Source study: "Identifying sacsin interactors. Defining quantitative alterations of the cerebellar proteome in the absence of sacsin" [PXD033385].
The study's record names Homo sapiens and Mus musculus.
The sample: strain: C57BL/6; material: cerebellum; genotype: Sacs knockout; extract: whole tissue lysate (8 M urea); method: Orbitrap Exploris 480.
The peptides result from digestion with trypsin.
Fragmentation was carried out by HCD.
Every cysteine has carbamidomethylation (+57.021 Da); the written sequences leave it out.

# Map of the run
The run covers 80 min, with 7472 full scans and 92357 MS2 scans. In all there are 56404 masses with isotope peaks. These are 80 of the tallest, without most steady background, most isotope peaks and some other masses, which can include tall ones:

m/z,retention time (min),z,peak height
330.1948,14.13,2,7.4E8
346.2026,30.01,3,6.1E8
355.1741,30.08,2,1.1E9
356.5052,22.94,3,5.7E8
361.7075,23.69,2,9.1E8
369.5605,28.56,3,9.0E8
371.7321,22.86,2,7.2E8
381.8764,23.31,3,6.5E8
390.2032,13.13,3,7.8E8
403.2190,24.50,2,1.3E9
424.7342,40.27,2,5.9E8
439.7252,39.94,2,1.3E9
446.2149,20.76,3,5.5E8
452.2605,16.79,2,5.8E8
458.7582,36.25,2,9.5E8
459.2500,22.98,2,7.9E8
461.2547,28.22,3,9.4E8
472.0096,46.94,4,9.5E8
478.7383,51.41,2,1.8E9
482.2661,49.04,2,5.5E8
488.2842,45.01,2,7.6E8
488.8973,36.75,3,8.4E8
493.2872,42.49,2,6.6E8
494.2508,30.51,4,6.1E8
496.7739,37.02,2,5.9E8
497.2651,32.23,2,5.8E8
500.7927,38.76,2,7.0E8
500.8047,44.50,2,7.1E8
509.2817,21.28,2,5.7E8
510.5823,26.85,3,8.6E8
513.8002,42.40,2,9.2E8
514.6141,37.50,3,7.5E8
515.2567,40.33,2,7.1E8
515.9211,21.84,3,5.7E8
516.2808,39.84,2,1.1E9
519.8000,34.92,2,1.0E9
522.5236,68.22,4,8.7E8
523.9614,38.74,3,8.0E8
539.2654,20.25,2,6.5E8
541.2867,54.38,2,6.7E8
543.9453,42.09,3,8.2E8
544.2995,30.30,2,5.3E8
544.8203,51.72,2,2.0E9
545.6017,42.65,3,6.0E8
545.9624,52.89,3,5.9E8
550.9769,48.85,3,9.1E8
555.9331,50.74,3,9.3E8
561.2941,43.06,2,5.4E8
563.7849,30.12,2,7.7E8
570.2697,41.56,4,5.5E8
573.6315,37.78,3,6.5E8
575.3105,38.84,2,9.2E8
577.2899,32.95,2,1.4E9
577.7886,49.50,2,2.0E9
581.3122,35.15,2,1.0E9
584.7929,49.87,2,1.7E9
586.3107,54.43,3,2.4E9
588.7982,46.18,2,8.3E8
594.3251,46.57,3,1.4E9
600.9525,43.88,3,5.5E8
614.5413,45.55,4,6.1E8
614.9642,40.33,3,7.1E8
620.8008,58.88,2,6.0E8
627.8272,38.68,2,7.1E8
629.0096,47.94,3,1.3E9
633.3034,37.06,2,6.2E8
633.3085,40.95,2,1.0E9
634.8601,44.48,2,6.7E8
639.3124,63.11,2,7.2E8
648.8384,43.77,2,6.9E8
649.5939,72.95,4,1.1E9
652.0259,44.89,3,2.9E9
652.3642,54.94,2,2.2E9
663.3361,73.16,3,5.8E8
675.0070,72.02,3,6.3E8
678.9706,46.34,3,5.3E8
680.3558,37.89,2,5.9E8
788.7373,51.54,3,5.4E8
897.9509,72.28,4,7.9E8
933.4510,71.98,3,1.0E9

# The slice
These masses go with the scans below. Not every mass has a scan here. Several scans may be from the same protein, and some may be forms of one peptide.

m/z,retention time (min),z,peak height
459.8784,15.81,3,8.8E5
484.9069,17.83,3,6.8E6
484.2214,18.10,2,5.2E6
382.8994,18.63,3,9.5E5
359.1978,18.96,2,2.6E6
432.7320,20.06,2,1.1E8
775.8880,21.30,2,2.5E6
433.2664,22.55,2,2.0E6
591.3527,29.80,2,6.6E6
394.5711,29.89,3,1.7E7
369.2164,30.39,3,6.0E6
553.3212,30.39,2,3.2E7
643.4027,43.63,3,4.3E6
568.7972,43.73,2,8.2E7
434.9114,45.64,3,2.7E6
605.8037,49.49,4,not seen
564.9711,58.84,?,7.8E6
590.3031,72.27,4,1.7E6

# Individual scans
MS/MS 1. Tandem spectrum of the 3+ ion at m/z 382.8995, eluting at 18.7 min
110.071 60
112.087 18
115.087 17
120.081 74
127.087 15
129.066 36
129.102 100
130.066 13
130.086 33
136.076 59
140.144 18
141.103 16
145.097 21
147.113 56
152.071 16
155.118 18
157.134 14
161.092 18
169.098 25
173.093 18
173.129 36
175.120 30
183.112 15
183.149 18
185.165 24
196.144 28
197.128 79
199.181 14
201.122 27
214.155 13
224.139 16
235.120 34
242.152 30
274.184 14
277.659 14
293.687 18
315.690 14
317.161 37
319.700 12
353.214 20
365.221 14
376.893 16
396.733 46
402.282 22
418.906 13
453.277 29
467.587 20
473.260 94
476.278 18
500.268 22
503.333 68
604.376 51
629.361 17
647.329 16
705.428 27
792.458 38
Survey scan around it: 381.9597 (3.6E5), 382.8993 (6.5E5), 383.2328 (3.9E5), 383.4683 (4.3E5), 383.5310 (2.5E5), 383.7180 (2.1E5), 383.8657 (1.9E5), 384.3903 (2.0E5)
Best hit: QILSTTTVRK 99%
Source protein: Vesicular glutamate transporter 2 (Slc17a6, Q8BLE7)
Peak labels:
147.113  y1
402.282  y3
503.333  y4
604.376  y5
705.428  y6
353.214  y6++
792.458  y7
396.733  y7++
453.277  y8++
242.152  b2
129.102  y1-H2O
130.086  y1-NH3
293.687  y5-H2O++
224.139  b2-H2O
214.155  a2
376.893  p-H2O+++
112.087  imm(R-NH3)

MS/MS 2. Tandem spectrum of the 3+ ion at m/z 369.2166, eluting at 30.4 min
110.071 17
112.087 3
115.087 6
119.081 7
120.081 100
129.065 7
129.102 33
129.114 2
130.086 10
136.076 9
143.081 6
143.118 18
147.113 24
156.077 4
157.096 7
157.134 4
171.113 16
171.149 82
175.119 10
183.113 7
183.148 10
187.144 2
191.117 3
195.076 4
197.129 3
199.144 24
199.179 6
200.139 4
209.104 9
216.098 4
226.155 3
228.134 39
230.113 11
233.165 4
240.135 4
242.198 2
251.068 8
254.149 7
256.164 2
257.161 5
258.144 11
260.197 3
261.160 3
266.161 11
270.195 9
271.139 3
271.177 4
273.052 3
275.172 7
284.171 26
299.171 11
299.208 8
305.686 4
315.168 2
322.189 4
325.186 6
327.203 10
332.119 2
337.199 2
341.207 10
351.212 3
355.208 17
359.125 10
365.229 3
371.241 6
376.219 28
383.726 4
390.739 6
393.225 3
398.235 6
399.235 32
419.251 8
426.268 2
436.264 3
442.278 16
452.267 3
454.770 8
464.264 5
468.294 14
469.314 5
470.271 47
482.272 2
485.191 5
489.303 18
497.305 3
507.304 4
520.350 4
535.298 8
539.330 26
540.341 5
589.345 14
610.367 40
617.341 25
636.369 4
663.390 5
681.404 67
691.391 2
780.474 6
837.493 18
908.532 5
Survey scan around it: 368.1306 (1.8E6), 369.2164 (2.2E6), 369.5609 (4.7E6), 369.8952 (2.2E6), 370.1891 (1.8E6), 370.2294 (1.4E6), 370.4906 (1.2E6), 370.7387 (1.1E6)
Best hit: RLEAFLTQK 99%
Source protein: Dual specificity mitogen-activated protein kinase kinase 1 (Map2k1, P31938) (or a close relative)
Peak labels:
147.113  y1
275.172  y2
376.219  y3
489.303  y4
636.369  y5
270.195  b2
399.235  b3
470.271  b4
617.341  b5
129.102  y1-H2O
130.086  y1-NH3
257.161  y2-H2O
258.144  y2-NH3
191.117  b3-H2O++
129.114  a1
242.198  a2
371.241  a3
442.278  a4
589.345  a5
112.087  imm(R-NH3)
120.081  imm(F)
Likely interfering peptide: VVAGVAAALAHK (3+), giving b2 199.144, y2 284.171, b4 327.203, y3 355.208, b5 426.268, y4 468.294, b6 497.305, y5 539.330, y6 610.367, y7 681.404, y8 780.474, y9 837.493, y10 908.532

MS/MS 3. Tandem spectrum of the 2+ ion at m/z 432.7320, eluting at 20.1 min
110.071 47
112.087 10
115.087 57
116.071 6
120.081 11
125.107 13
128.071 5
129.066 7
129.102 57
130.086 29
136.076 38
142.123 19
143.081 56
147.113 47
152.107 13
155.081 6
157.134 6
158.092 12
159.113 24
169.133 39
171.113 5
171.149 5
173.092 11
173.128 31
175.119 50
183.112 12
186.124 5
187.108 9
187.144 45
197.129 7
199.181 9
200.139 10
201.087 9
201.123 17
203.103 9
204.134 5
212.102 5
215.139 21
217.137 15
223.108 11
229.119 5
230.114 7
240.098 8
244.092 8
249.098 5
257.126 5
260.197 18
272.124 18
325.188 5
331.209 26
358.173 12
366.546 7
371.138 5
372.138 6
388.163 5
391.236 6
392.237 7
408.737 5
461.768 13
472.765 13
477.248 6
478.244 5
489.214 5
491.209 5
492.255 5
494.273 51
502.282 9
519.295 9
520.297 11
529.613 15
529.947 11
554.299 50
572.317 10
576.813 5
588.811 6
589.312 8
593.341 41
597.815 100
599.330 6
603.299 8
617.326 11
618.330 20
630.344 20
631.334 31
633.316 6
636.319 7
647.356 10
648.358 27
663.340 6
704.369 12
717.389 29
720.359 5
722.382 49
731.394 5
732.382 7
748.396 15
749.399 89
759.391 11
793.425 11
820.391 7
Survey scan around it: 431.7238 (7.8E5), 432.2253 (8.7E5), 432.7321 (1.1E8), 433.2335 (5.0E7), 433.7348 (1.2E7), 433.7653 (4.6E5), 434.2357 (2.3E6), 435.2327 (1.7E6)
Best hit: AAEVYGVR 99%
Source protein: Transgelin-3 (Tagln3, Q9R1Q8)
Peak labels:
175.119  y1
331.209  y3
494.273  y4
593.341  y5
722.382  y6
793.425  y7
143.081  b2
272.124  b3
158.092  y1-NH3
477.248  y4-NH3
704.369  y6-H2O
115.087  a2
112.087  imm(R-NH3)
136.076  imm(Y)

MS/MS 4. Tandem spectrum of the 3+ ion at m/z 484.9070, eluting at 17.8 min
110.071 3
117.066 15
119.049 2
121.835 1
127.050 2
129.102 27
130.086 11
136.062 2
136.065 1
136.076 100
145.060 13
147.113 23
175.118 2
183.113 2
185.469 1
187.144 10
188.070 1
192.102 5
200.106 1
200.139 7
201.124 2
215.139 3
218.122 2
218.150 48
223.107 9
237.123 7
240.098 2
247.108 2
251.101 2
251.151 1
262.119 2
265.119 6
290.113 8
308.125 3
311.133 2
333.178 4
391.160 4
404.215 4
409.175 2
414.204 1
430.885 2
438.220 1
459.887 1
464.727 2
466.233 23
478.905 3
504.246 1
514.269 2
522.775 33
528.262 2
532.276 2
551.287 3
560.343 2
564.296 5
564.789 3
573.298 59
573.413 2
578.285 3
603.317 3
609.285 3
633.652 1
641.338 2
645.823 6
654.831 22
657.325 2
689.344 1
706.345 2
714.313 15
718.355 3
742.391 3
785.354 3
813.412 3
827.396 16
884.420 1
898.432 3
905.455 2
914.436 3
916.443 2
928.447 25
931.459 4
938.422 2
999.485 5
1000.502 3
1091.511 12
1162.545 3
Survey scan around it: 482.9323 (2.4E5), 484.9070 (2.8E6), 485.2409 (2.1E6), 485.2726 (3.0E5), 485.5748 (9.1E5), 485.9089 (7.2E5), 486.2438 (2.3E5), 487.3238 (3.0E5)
Best hit: GSYTIGRDAQADAK 99%
Source protein: BTB/POZ domain-containing protein KCTD12 (Kctd12, Q6WVG3)
Peak labels:
147.113  y1
218.150  y2
333.178  y3
404.215  y4
532.276  y5
931.459  y9
466.233  y9++
522.775  y10++
573.298  y11++
654.831  y12++
145.060  b2
308.125  b3
409.175  b4
129.102  y1-H2O
130.086  y1-NH3
200.139  y2-H2O
201.124  y2-NH3
914.436  y9-NH3
564.296  y11-H2O++
564.789  y11-NH3++
645.823  y12-H2O++
689.344  y13-H2O++
127.050  b2-H2O
290.113  b3-H2O
391.160  b4-H2O
504.246  b5-H2O
718.355  b7-NH3
609.285  b12-H2O++
117.066  a2
478.905  p-H2O+++
187.144  internal-TI-CO
215.139  internal-TI
223.107  internal-SY-CO
237.123  internal-YT-CO
247.108  internal-YT-H2O
251.101  internal-SY
265.119  internal-YT
136.076  imm(Y)

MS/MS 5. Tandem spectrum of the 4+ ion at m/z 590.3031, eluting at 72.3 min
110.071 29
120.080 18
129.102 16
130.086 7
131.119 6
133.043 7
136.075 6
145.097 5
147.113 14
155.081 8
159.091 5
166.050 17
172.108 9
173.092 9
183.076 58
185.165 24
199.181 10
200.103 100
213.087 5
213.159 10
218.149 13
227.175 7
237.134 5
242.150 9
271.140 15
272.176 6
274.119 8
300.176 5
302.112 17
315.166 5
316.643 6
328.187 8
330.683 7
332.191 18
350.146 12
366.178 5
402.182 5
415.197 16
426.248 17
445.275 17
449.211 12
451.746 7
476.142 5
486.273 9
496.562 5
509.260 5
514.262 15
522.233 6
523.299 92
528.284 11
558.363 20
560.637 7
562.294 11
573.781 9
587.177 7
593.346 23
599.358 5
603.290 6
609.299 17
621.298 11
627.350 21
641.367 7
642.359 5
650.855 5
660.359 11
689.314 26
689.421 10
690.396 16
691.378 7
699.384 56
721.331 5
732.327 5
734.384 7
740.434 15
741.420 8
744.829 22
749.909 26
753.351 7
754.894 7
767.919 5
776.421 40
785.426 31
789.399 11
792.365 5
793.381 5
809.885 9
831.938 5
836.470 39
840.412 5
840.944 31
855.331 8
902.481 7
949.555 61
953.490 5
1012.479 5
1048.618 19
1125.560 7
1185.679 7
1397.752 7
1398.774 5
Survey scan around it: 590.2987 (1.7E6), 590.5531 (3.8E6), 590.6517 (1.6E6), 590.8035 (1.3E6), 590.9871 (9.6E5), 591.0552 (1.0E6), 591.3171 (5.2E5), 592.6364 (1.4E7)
Best hit: LVDWIILQCAEDIEHPPPGR 99%
Source protein: Transgelin-3 (Tagln3, Q9R1Q8)
Peak labels:
426.248  y4
523.299  y5
660.359  y6
330.683  y6++
789.399  y7
902.481  y8
451.746  y8++
509.260  y9++
573.781  y10++
609.299  y11++
689.314  y12++
753.351  y13++
809.885  y14++
213.159  b2
328.187  b3
514.262  b4
627.350  b5
740.434  b6
744.829  y13-NH3++
185.165  a2
486.273  a4
599.358  a5
402.182  internal-LQC
415.197  internal-DWI
476.142  internal-CAED
528.284  internal-DWII
110.071  imm(H)
133.043  imm(C(cam))
159.091  imm(W)

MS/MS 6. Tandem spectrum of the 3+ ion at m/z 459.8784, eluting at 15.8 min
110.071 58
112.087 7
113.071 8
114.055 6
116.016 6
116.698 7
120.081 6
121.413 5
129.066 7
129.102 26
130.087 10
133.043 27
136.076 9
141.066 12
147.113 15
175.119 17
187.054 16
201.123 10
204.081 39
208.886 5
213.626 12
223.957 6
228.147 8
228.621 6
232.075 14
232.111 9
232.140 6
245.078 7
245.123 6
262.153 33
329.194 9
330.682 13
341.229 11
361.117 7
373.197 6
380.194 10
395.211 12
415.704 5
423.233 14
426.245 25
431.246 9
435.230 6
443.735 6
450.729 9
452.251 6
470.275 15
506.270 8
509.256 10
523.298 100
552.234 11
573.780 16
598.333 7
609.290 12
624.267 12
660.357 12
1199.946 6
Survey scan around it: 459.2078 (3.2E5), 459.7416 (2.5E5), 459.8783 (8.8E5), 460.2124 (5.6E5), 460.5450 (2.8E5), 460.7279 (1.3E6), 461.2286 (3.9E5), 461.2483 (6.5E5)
Relative to scan 5, the neutral mass is about 980.57 Da lighter. Recurring here: scan 5's y4, y5, y6, y6++, y9++ and y10++.
Best hit: CAEDIEHPPPGR 99%
Source protein: Transgelin-3 (Tagln3, Q9R1Q8)
Peak labels:
175.119  y1
232.140  y2
329.194  y3
426.245  y4
213.626  y4++
523.298  y5
262.153  y5++
660.357  y6
330.682  y6++
509.256  y9++
573.780  y10++
232.075  b2
361.117  b3
506.270  y5-NH3
133.043  a1
204.081  a2
245.078  internal-ED
380.194  internal-IEH
110.071  imm(H)
112.087  imm(R-NH3)

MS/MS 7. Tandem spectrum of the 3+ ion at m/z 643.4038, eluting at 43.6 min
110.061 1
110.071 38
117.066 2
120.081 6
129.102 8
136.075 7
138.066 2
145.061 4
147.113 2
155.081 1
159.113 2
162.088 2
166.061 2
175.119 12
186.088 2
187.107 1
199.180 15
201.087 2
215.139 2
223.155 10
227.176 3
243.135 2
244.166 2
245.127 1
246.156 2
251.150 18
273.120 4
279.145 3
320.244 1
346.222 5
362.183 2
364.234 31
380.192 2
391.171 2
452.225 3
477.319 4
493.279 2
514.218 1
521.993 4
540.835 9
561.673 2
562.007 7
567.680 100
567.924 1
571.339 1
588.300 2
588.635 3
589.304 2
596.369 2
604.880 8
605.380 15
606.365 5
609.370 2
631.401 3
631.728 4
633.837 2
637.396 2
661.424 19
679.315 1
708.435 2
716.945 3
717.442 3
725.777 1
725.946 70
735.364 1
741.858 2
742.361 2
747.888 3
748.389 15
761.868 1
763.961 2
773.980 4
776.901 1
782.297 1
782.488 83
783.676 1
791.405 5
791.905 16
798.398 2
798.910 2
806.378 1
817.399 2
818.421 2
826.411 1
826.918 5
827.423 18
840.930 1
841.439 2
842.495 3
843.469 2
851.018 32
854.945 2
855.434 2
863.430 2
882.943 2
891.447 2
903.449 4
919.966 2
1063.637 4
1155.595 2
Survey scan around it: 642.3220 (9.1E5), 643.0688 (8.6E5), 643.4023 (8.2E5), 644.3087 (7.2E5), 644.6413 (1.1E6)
Best hit: LIHLEIKPAIRNQIIR selected as M+1 99%
Source protein: Dual specificity mitogen-activated protein kinase kinase 1 (Map2k1, P31938) (or a close relative)
Peak labels:
175.119  y1
540.835  y9++
604.880  y10++
661.424  y11++
725.946  y12++
782.488  y13++
521.993  y13+++
851.018  y14++
567.680  y14+++
605.380  y15+++
227.176  b2
364.234  b3
477.319  b4
606.365  b5
763.961  b13++
1063.637  y9-NH3
596.369  y10-NH3++
716.945  y12-H2O++
773.980  y13-NH3++
346.222  b3-H2O
199.180  a2
637.396  p-NH3+++
215.139  internal-LE-CO
223.155  internal-IH-CO
243.135  internal-LE
251.150  internal-IH
362.183  internal-HLE-H2O
380.192  internal-HLE
493.279  internal-IHLE
110.071  imm(H)
717.442  y12-H2O++ M+1

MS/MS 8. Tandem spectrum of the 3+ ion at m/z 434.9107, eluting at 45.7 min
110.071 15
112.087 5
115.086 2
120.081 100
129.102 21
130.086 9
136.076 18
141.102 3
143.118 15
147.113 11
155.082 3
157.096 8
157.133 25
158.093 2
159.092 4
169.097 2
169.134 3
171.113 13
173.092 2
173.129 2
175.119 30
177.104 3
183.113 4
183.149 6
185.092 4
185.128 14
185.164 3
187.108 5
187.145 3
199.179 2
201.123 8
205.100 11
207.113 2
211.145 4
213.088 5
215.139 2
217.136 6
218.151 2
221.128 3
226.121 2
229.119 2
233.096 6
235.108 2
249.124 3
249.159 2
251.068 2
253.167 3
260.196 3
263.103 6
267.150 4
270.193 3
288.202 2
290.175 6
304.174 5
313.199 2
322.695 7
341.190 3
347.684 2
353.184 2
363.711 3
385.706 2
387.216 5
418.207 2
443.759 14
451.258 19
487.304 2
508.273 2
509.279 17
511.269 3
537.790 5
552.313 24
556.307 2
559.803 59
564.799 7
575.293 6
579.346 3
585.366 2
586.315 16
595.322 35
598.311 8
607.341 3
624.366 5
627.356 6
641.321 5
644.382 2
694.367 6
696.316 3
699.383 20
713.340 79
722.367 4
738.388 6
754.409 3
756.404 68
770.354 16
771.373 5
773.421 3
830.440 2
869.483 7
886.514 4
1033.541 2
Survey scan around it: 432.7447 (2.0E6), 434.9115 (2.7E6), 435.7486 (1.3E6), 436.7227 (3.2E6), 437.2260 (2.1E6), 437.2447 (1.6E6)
Best hit: LATMLEALRER 99%
Source protein: Caveolae-associated protein 3 (Cavin3, Q91VJ2)
Peak labels:
175.119  y1
644.382  y5
322.695  y5++
773.421  y6
387.216  y6++
886.514  y7
443.759  y7++
509.279  y8++
559.803  y9++
595.322  y10++
185.128  b2
158.093  y1-NH3
627.356  y5-NH3
756.404  y6-NH3
869.483  y7-NH3
586.315  y10-H2O++
157.133  a2
112.087  imm(R-NH3)

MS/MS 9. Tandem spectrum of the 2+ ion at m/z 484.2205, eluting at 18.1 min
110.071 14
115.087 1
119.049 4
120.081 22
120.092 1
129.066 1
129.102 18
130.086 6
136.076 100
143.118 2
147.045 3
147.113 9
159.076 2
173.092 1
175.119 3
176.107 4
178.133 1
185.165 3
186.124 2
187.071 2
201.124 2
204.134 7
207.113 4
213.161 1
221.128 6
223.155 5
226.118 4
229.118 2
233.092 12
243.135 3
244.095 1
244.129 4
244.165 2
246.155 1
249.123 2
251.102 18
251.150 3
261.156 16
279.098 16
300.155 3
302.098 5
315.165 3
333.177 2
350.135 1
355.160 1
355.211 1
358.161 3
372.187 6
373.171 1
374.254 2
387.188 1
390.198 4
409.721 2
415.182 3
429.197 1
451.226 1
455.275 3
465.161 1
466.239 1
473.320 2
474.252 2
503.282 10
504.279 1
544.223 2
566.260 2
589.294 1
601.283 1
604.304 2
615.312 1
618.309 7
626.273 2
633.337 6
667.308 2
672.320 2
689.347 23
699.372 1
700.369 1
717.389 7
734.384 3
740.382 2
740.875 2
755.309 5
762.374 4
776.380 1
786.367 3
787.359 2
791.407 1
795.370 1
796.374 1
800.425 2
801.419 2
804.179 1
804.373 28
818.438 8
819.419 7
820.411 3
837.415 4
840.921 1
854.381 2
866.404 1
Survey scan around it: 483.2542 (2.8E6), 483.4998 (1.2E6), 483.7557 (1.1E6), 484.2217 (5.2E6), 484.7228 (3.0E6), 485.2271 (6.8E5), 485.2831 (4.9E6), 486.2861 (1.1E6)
Best hit: YDADLENK 99%
Source protein: Transgelin-3 (Tagln3, Q9R1Q8)
Peak labels:
147.113  y1
261.156  y2
390.198  y3
503.282  y4
618.309  y5
689.347  y6
804.373  y7
279.098  b2
350.135  b3
465.161  b4
129.102  y1-H2O
130.086  y1-NH3
244.129  y2-NH3
372.187  y3-H2O
373.171  y3-NH3
601.283  y5-NH3
672.320  y6-NH3
786.367  y7-H2O
251.102  a2
159.076  internal-DA-CO
187.071  internal-DA
201.124  internal-DL-CO
229.118  internal-DL
243.135  internal-LE
244.095  internal-EN
300.155  internal-ADL
302.098  internal-DAD
358.161  internal-DLE
415.182  internal-DADL
429.197  internal-ADLE
136.076  imm(Y)

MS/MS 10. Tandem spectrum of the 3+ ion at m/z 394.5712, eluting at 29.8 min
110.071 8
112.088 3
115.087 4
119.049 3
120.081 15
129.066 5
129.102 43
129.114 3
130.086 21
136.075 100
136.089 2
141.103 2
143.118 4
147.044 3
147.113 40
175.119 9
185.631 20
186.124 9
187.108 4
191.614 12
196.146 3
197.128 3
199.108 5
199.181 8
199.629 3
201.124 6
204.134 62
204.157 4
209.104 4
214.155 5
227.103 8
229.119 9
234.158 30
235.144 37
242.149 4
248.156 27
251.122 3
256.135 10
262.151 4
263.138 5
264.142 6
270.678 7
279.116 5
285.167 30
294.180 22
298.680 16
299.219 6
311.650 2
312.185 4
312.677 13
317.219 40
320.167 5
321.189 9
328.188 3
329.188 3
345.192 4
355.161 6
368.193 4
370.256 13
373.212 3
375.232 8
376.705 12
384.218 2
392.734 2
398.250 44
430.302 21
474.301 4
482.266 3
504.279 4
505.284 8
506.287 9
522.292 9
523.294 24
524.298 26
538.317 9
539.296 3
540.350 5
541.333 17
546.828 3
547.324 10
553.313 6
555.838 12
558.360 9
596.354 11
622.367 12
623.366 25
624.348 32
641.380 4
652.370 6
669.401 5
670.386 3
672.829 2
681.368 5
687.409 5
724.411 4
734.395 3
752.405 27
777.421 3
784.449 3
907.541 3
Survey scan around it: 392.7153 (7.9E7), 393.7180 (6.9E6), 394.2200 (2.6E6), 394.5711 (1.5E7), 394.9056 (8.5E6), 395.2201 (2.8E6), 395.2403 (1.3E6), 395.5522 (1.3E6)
Best hit: AGRIPEQILGK 99%
Source protein: Dual specificity mitogen-activated protein kinase kinase 1 (Map2k1, P31938)
Peak labels:
147.113  y1
204.134  y2
317.219  y3
430.302  y4
558.360  y5
687.409  y6
784.449  y7
392.734  y7++
555.838  y10++
129.066  b2
285.167  b3
398.250  b4
199.629  b4++
248.156  b5++
624.348  b6
312.677  b6++
752.405  b7
376.705  b7++
129.102  y1-H2O
130.086  y1-NH3
186.124  y2-H2O
187.108  y2-NH3
541.333  y5-NH3
384.218  y7-NH3++
546.828  y10-H2O++
547.324  y10-NH3++
734.395  b7-H2O
368.193  b7-NH3++
370.256  a4
596.354  a6
724.411  a7
355.161  internal-PEQ
112.088  imm(R-NH3)
129.114  imm(R)

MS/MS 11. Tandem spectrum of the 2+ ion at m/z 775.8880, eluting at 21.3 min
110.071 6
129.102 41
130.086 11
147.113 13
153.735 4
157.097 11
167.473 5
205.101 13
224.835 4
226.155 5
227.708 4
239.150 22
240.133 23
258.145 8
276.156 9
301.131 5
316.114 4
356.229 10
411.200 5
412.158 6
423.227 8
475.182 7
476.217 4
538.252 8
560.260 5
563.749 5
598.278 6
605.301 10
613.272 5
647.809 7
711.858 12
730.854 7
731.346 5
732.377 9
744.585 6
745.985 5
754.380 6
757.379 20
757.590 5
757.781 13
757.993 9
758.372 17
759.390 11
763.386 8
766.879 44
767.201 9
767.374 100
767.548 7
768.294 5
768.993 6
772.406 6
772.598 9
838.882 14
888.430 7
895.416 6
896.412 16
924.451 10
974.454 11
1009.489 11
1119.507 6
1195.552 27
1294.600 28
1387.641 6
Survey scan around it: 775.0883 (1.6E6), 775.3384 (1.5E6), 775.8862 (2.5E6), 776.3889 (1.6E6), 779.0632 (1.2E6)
Best hit: QKVGELKDDDFEK 99%
Source protein: Dual specificity mitogen-activated protein kinase kinase 1 (Map2k1, P31938)
Peak labels:
147.113  y1
276.156  y2
423.227  y3
538.252  y4
768.294  y6
896.412  y7
1009.489  y8
1195.552  y10
598.278  y10++
1294.600  y11
647.809  y11++
711.858  y12++
356.229  b3
129.102  y1-H2O
130.086  y1-NH3
258.145  y2-H2O
239.150  b2-H2O
240.133  b2-NH3
1387.641  b12-NH3
766.879  p-H2O++
767.374  p-NH3++
157.097  internal-VG

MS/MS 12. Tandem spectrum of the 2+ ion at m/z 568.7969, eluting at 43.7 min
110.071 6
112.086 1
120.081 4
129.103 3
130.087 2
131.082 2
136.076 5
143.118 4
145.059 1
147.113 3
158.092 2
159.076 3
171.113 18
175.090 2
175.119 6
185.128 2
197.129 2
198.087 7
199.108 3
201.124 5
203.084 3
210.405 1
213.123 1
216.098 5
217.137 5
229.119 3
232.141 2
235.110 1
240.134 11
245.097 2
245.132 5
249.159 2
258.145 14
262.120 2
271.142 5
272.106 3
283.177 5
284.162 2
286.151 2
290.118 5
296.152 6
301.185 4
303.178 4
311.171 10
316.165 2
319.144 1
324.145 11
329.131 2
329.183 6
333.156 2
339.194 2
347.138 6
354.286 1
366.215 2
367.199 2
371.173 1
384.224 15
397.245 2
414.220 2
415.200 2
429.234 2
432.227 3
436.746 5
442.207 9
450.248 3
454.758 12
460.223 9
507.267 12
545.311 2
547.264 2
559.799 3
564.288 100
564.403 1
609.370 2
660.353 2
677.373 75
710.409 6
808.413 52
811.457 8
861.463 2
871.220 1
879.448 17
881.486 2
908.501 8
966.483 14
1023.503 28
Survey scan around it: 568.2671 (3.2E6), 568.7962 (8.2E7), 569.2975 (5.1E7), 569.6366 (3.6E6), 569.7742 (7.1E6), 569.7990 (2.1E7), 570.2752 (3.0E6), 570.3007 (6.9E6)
Best hit: LGSAMIGGFAGR 99%
Source protein: Myelin expression factor 2 (Myef2, Q8C854)
Peak labels:
175.119  y1
232.141  y2
303.178  y3
450.248  y4
507.267  y5
564.288  y6
677.373  y7
339.194  y7++
808.413  y8
879.448  y9
966.483  y10
1023.503  y11
171.113  b2
258.145  b3
329.183  b4
460.223  b5
158.092  y1-NH3
286.151  y3-NH3
547.264  y6-NH3
660.353  y7-NH3
240.134  b3-H2O
311.171  b4-H2O
442.207  b5-H2O
143.118  a2
301.185  a4
432.227  a5
131.082  internal-SA-CO
145.059  internal-GS
159.076  internal-SA
175.090  internal-AM-CO
198.087  internal-GSA-H2O
203.084  internal-AM
216.098  internal-GSA
217.137  internal-MI-CO
245.132  internal-MI
262.120  internal-GGF
272.106  internal-SAM-H2O
290.118  internal-SAM
333.156  internal-GGFA
347.138  internal-GSAM
112.086  imm(R-NH3)
120.081  imm(F)

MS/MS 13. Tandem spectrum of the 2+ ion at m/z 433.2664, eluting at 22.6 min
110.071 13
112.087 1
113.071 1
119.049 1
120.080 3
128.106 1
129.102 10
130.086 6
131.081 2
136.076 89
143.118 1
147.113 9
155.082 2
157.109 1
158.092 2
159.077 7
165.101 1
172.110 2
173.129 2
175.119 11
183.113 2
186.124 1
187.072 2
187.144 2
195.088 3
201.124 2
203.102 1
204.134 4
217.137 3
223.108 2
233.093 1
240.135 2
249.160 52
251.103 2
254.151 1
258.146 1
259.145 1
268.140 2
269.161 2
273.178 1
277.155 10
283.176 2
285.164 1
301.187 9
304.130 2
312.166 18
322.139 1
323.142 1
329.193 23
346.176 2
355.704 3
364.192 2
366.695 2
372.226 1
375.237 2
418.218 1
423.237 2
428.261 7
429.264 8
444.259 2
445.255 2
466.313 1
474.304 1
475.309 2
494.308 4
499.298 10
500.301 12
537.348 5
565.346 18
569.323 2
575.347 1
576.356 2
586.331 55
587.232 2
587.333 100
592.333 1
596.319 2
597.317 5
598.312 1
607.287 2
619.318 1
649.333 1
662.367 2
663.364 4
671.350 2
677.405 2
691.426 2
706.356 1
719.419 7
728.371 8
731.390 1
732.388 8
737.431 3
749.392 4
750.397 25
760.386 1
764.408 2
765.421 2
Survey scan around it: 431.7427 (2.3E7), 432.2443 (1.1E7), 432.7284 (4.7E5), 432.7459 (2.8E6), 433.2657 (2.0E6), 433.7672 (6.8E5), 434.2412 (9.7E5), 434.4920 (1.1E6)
Best hit: [Gln->pyro-Glu]-QRILAPGK 90%
Source protein: Vesicular glutamate transporter 2 (Slc17a6, Q8BLE7)
Peak labels:
147.113  y1
204.134  y2
301.187  y3
372.226  y4
268.140  b2
494.308  b4
565.346  b5
283.176  b5++
719.419  b7
129.102  y1-H2O
130.086  y1-NH3
186.124  y2-H2O
466.313  a4
537.348  a5
691.426  a7
112.087  imm(R-NH3)

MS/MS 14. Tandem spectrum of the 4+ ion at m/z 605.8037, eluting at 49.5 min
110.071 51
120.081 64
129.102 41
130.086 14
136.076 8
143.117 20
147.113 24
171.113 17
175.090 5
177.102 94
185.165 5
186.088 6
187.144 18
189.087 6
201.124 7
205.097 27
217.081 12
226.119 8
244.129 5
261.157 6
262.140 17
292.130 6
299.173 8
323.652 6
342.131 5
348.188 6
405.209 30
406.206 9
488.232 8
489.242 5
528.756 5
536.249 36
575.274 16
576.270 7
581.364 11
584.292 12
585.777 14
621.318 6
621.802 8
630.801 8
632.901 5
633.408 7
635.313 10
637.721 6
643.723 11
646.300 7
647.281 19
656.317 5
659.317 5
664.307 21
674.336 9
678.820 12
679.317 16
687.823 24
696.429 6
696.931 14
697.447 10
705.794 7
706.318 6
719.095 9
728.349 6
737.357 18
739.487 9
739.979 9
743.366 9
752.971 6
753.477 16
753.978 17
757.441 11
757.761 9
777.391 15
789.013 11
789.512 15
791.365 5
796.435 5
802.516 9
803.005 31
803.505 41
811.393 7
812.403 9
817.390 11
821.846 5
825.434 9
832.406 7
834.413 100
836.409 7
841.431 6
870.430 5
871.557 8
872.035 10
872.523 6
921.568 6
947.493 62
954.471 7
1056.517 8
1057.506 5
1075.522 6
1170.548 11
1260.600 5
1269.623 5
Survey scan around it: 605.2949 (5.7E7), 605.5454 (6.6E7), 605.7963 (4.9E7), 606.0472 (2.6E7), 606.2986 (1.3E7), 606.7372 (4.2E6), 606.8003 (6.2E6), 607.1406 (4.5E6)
Best hit: GFSEEQLRQGQNVIGLQMGSNK 99%
Source protein: Transgelin-3 (Tagln3, Q9R1Q8)
Peak labels:
147.113  y1
261.157  y2
348.188  y3
405.209  y4
536.249  y5
664.307  y6
777.391  y7
834.413  y8
947.493  y9
205.097  b2
292.130  b3
791.365  b7
1075.522  b9
1260.600  b11
630.801  b11++
687.823  b12++
737.357  b13++
129.102  y1-H2O
130.086  y1-NH3
244.129  y2-NH3
646.300  y6-H2O
647.281  y6-NH3
323.652  y6-H2O++
817.390  y8-NH3
1056.517  y19-NH3++
1057.506  b9-H2O
621.802  b11-H2O++
678.820  b12-H2O++
679.317  b12-NH3++
728.349  b13-H2O++
870.430  b16-NH3++
177.102  a2
143.117  internal-IG-CO
171.113  internal-IG
186.088  internal-QG
189.087  internal-SE-CO
217.081  internal-SE
299.173  internal-GLQ
120.081  imm(F)

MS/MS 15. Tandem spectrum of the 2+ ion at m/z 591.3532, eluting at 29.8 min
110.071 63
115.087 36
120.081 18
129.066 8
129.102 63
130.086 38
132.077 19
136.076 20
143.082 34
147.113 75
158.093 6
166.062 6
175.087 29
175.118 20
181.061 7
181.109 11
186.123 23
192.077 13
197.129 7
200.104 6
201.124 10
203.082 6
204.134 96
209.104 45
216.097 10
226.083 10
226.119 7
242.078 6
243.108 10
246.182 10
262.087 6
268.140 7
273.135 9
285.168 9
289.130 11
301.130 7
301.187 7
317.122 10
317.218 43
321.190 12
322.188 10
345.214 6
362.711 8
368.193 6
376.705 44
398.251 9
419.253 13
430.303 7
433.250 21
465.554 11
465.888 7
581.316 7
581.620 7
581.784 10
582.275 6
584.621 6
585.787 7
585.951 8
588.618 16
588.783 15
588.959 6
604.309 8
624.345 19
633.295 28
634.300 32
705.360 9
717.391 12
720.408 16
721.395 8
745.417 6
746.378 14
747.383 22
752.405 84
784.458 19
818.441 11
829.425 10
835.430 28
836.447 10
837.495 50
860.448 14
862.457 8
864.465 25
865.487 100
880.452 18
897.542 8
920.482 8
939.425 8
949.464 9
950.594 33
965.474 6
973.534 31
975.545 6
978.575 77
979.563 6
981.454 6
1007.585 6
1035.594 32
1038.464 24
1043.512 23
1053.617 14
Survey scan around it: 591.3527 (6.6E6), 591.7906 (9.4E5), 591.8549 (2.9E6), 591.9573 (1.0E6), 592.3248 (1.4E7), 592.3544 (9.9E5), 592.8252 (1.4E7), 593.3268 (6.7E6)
The same neutral mass as scan 10, in a different charge state and at about the same time. Shared peaks include that scan's b6, b7, b7++, y1, y2, y3, y4 and y7.
Best hit: AGRIPEQILGK 99%
Source protein: Dual specificity mitogen-activated protein kinase kinase 1 (Map2k1, P31938)
Peak labels:
147.113  y1
204.134  y2
317.218  y3
430.303  y4
784.458  y7
897.542  y8
129.066  b2
285.168  b3
398.251  b4
624.345  b6
752.405  b7
376.705  b7++
865.487  b8
433.250  b8++
978.575  b9
1035.594  b10
129.102  y1-H2O
130.086  y1-NH3
186.123  y2-H2O
268.140  b3-NH3
368.193  b7-NH3++
837.495  a8

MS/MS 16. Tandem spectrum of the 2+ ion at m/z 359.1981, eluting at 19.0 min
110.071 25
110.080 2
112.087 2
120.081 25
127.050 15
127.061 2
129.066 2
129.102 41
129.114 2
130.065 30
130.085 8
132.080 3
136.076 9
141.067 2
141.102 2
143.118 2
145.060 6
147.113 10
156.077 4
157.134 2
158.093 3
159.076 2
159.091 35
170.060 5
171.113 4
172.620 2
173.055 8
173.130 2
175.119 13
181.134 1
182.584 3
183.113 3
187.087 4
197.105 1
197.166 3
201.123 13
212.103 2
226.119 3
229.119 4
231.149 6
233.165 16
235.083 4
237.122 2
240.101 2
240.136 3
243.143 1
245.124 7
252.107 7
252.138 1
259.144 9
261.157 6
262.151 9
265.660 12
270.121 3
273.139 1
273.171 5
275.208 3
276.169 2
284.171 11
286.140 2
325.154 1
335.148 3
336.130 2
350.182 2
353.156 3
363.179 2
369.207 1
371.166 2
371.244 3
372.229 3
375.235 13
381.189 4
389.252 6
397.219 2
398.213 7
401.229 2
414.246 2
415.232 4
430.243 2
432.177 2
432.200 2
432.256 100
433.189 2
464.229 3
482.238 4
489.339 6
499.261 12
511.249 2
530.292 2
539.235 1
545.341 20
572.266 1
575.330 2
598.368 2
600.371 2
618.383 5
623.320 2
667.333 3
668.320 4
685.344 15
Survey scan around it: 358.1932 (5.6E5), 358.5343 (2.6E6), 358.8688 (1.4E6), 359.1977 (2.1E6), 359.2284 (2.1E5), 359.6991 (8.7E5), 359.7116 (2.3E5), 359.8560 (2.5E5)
Best hit: GDIGLSR 70%
Source protein: Myelin expression factor 2 (Myef2, Q8C854) (or a close relative), if the peptide is right
Peak labels:
175.119  y1
262.151  y2
375.235  y3
432.256  y4
545.341  y5
273.171  y5++
173.055  b2
286.140  b3
158.093  y1-NH3
245.124  y2-NH3
414.246  y4-H2O
415.232  y4-NH3
325.154  b4-H2O
145.060  a2
112.087  imm(R-NH3)
129.114  imm(R)

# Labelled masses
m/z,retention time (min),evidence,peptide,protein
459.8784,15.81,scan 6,CAEDIEHPPPGR,Tagln3
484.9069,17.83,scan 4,GSYTIGRDAQADAK,Kctd12
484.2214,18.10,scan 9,YDADLENK,Tagln3
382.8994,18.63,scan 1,QILSTTTVRK,Slc17a6
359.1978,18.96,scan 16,GDIGLSR (uncertain),"Myef2 (or a close relative), if the peptide is right"
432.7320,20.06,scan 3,AAEVYGVR,Tagln3
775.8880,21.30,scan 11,QKVGELKDDDFEK,Map2k1
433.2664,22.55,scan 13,[Gln->pyro-Glu]-QRILAPGK,Slc17a6
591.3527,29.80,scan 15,AGRIPEQILGK,Map2k1
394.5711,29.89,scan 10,AGRIPEQILGK,Map2k1
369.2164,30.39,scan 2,RLEAFLTQK,Map2k1 (or a close relative)
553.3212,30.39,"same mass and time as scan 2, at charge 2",RLEAFLTQK,Map2k1 (or a close relative)
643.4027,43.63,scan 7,LIHLEIKPAIRNQIIR selected as M+1,Map2k1 (or a close relative)
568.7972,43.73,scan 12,LGSAMIGGFAGR,Myef2
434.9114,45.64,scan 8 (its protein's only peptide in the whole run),LATMLEALRER,Cavin3 (rests on one peptide)
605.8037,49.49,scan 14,GFSEEQLRQGQNVIGLQMGSNK,Tagln3
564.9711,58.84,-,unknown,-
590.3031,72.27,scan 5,LVDWIILQCAEDIEHPPPGR,Tagln3

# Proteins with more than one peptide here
- Scans 1 and 13: 2 peptides of Vesicular glutamate transporter 2 (Slc17a6, Q8BLE7). These scans cover residues 6-13 and 377-386 of its 582 residues.
- Scans 2, 7, 10, 11 and 15: 4 peptides of Dual specificity mitogen-activated protein kinase kinase 1 (Map2k1, P31938). These scans cover residues 49-70, 98-113 and 158-168 of its 393 residues. 2 of the peptides could also come from a close relative.
- Scans 3, 5, 6, 9 and 14: 5 peptides of Transgelin-3 (Tagln3, Q9R1Q8). These scans cover residues 22-49, 99-106 and 161-182 of its 199 residues.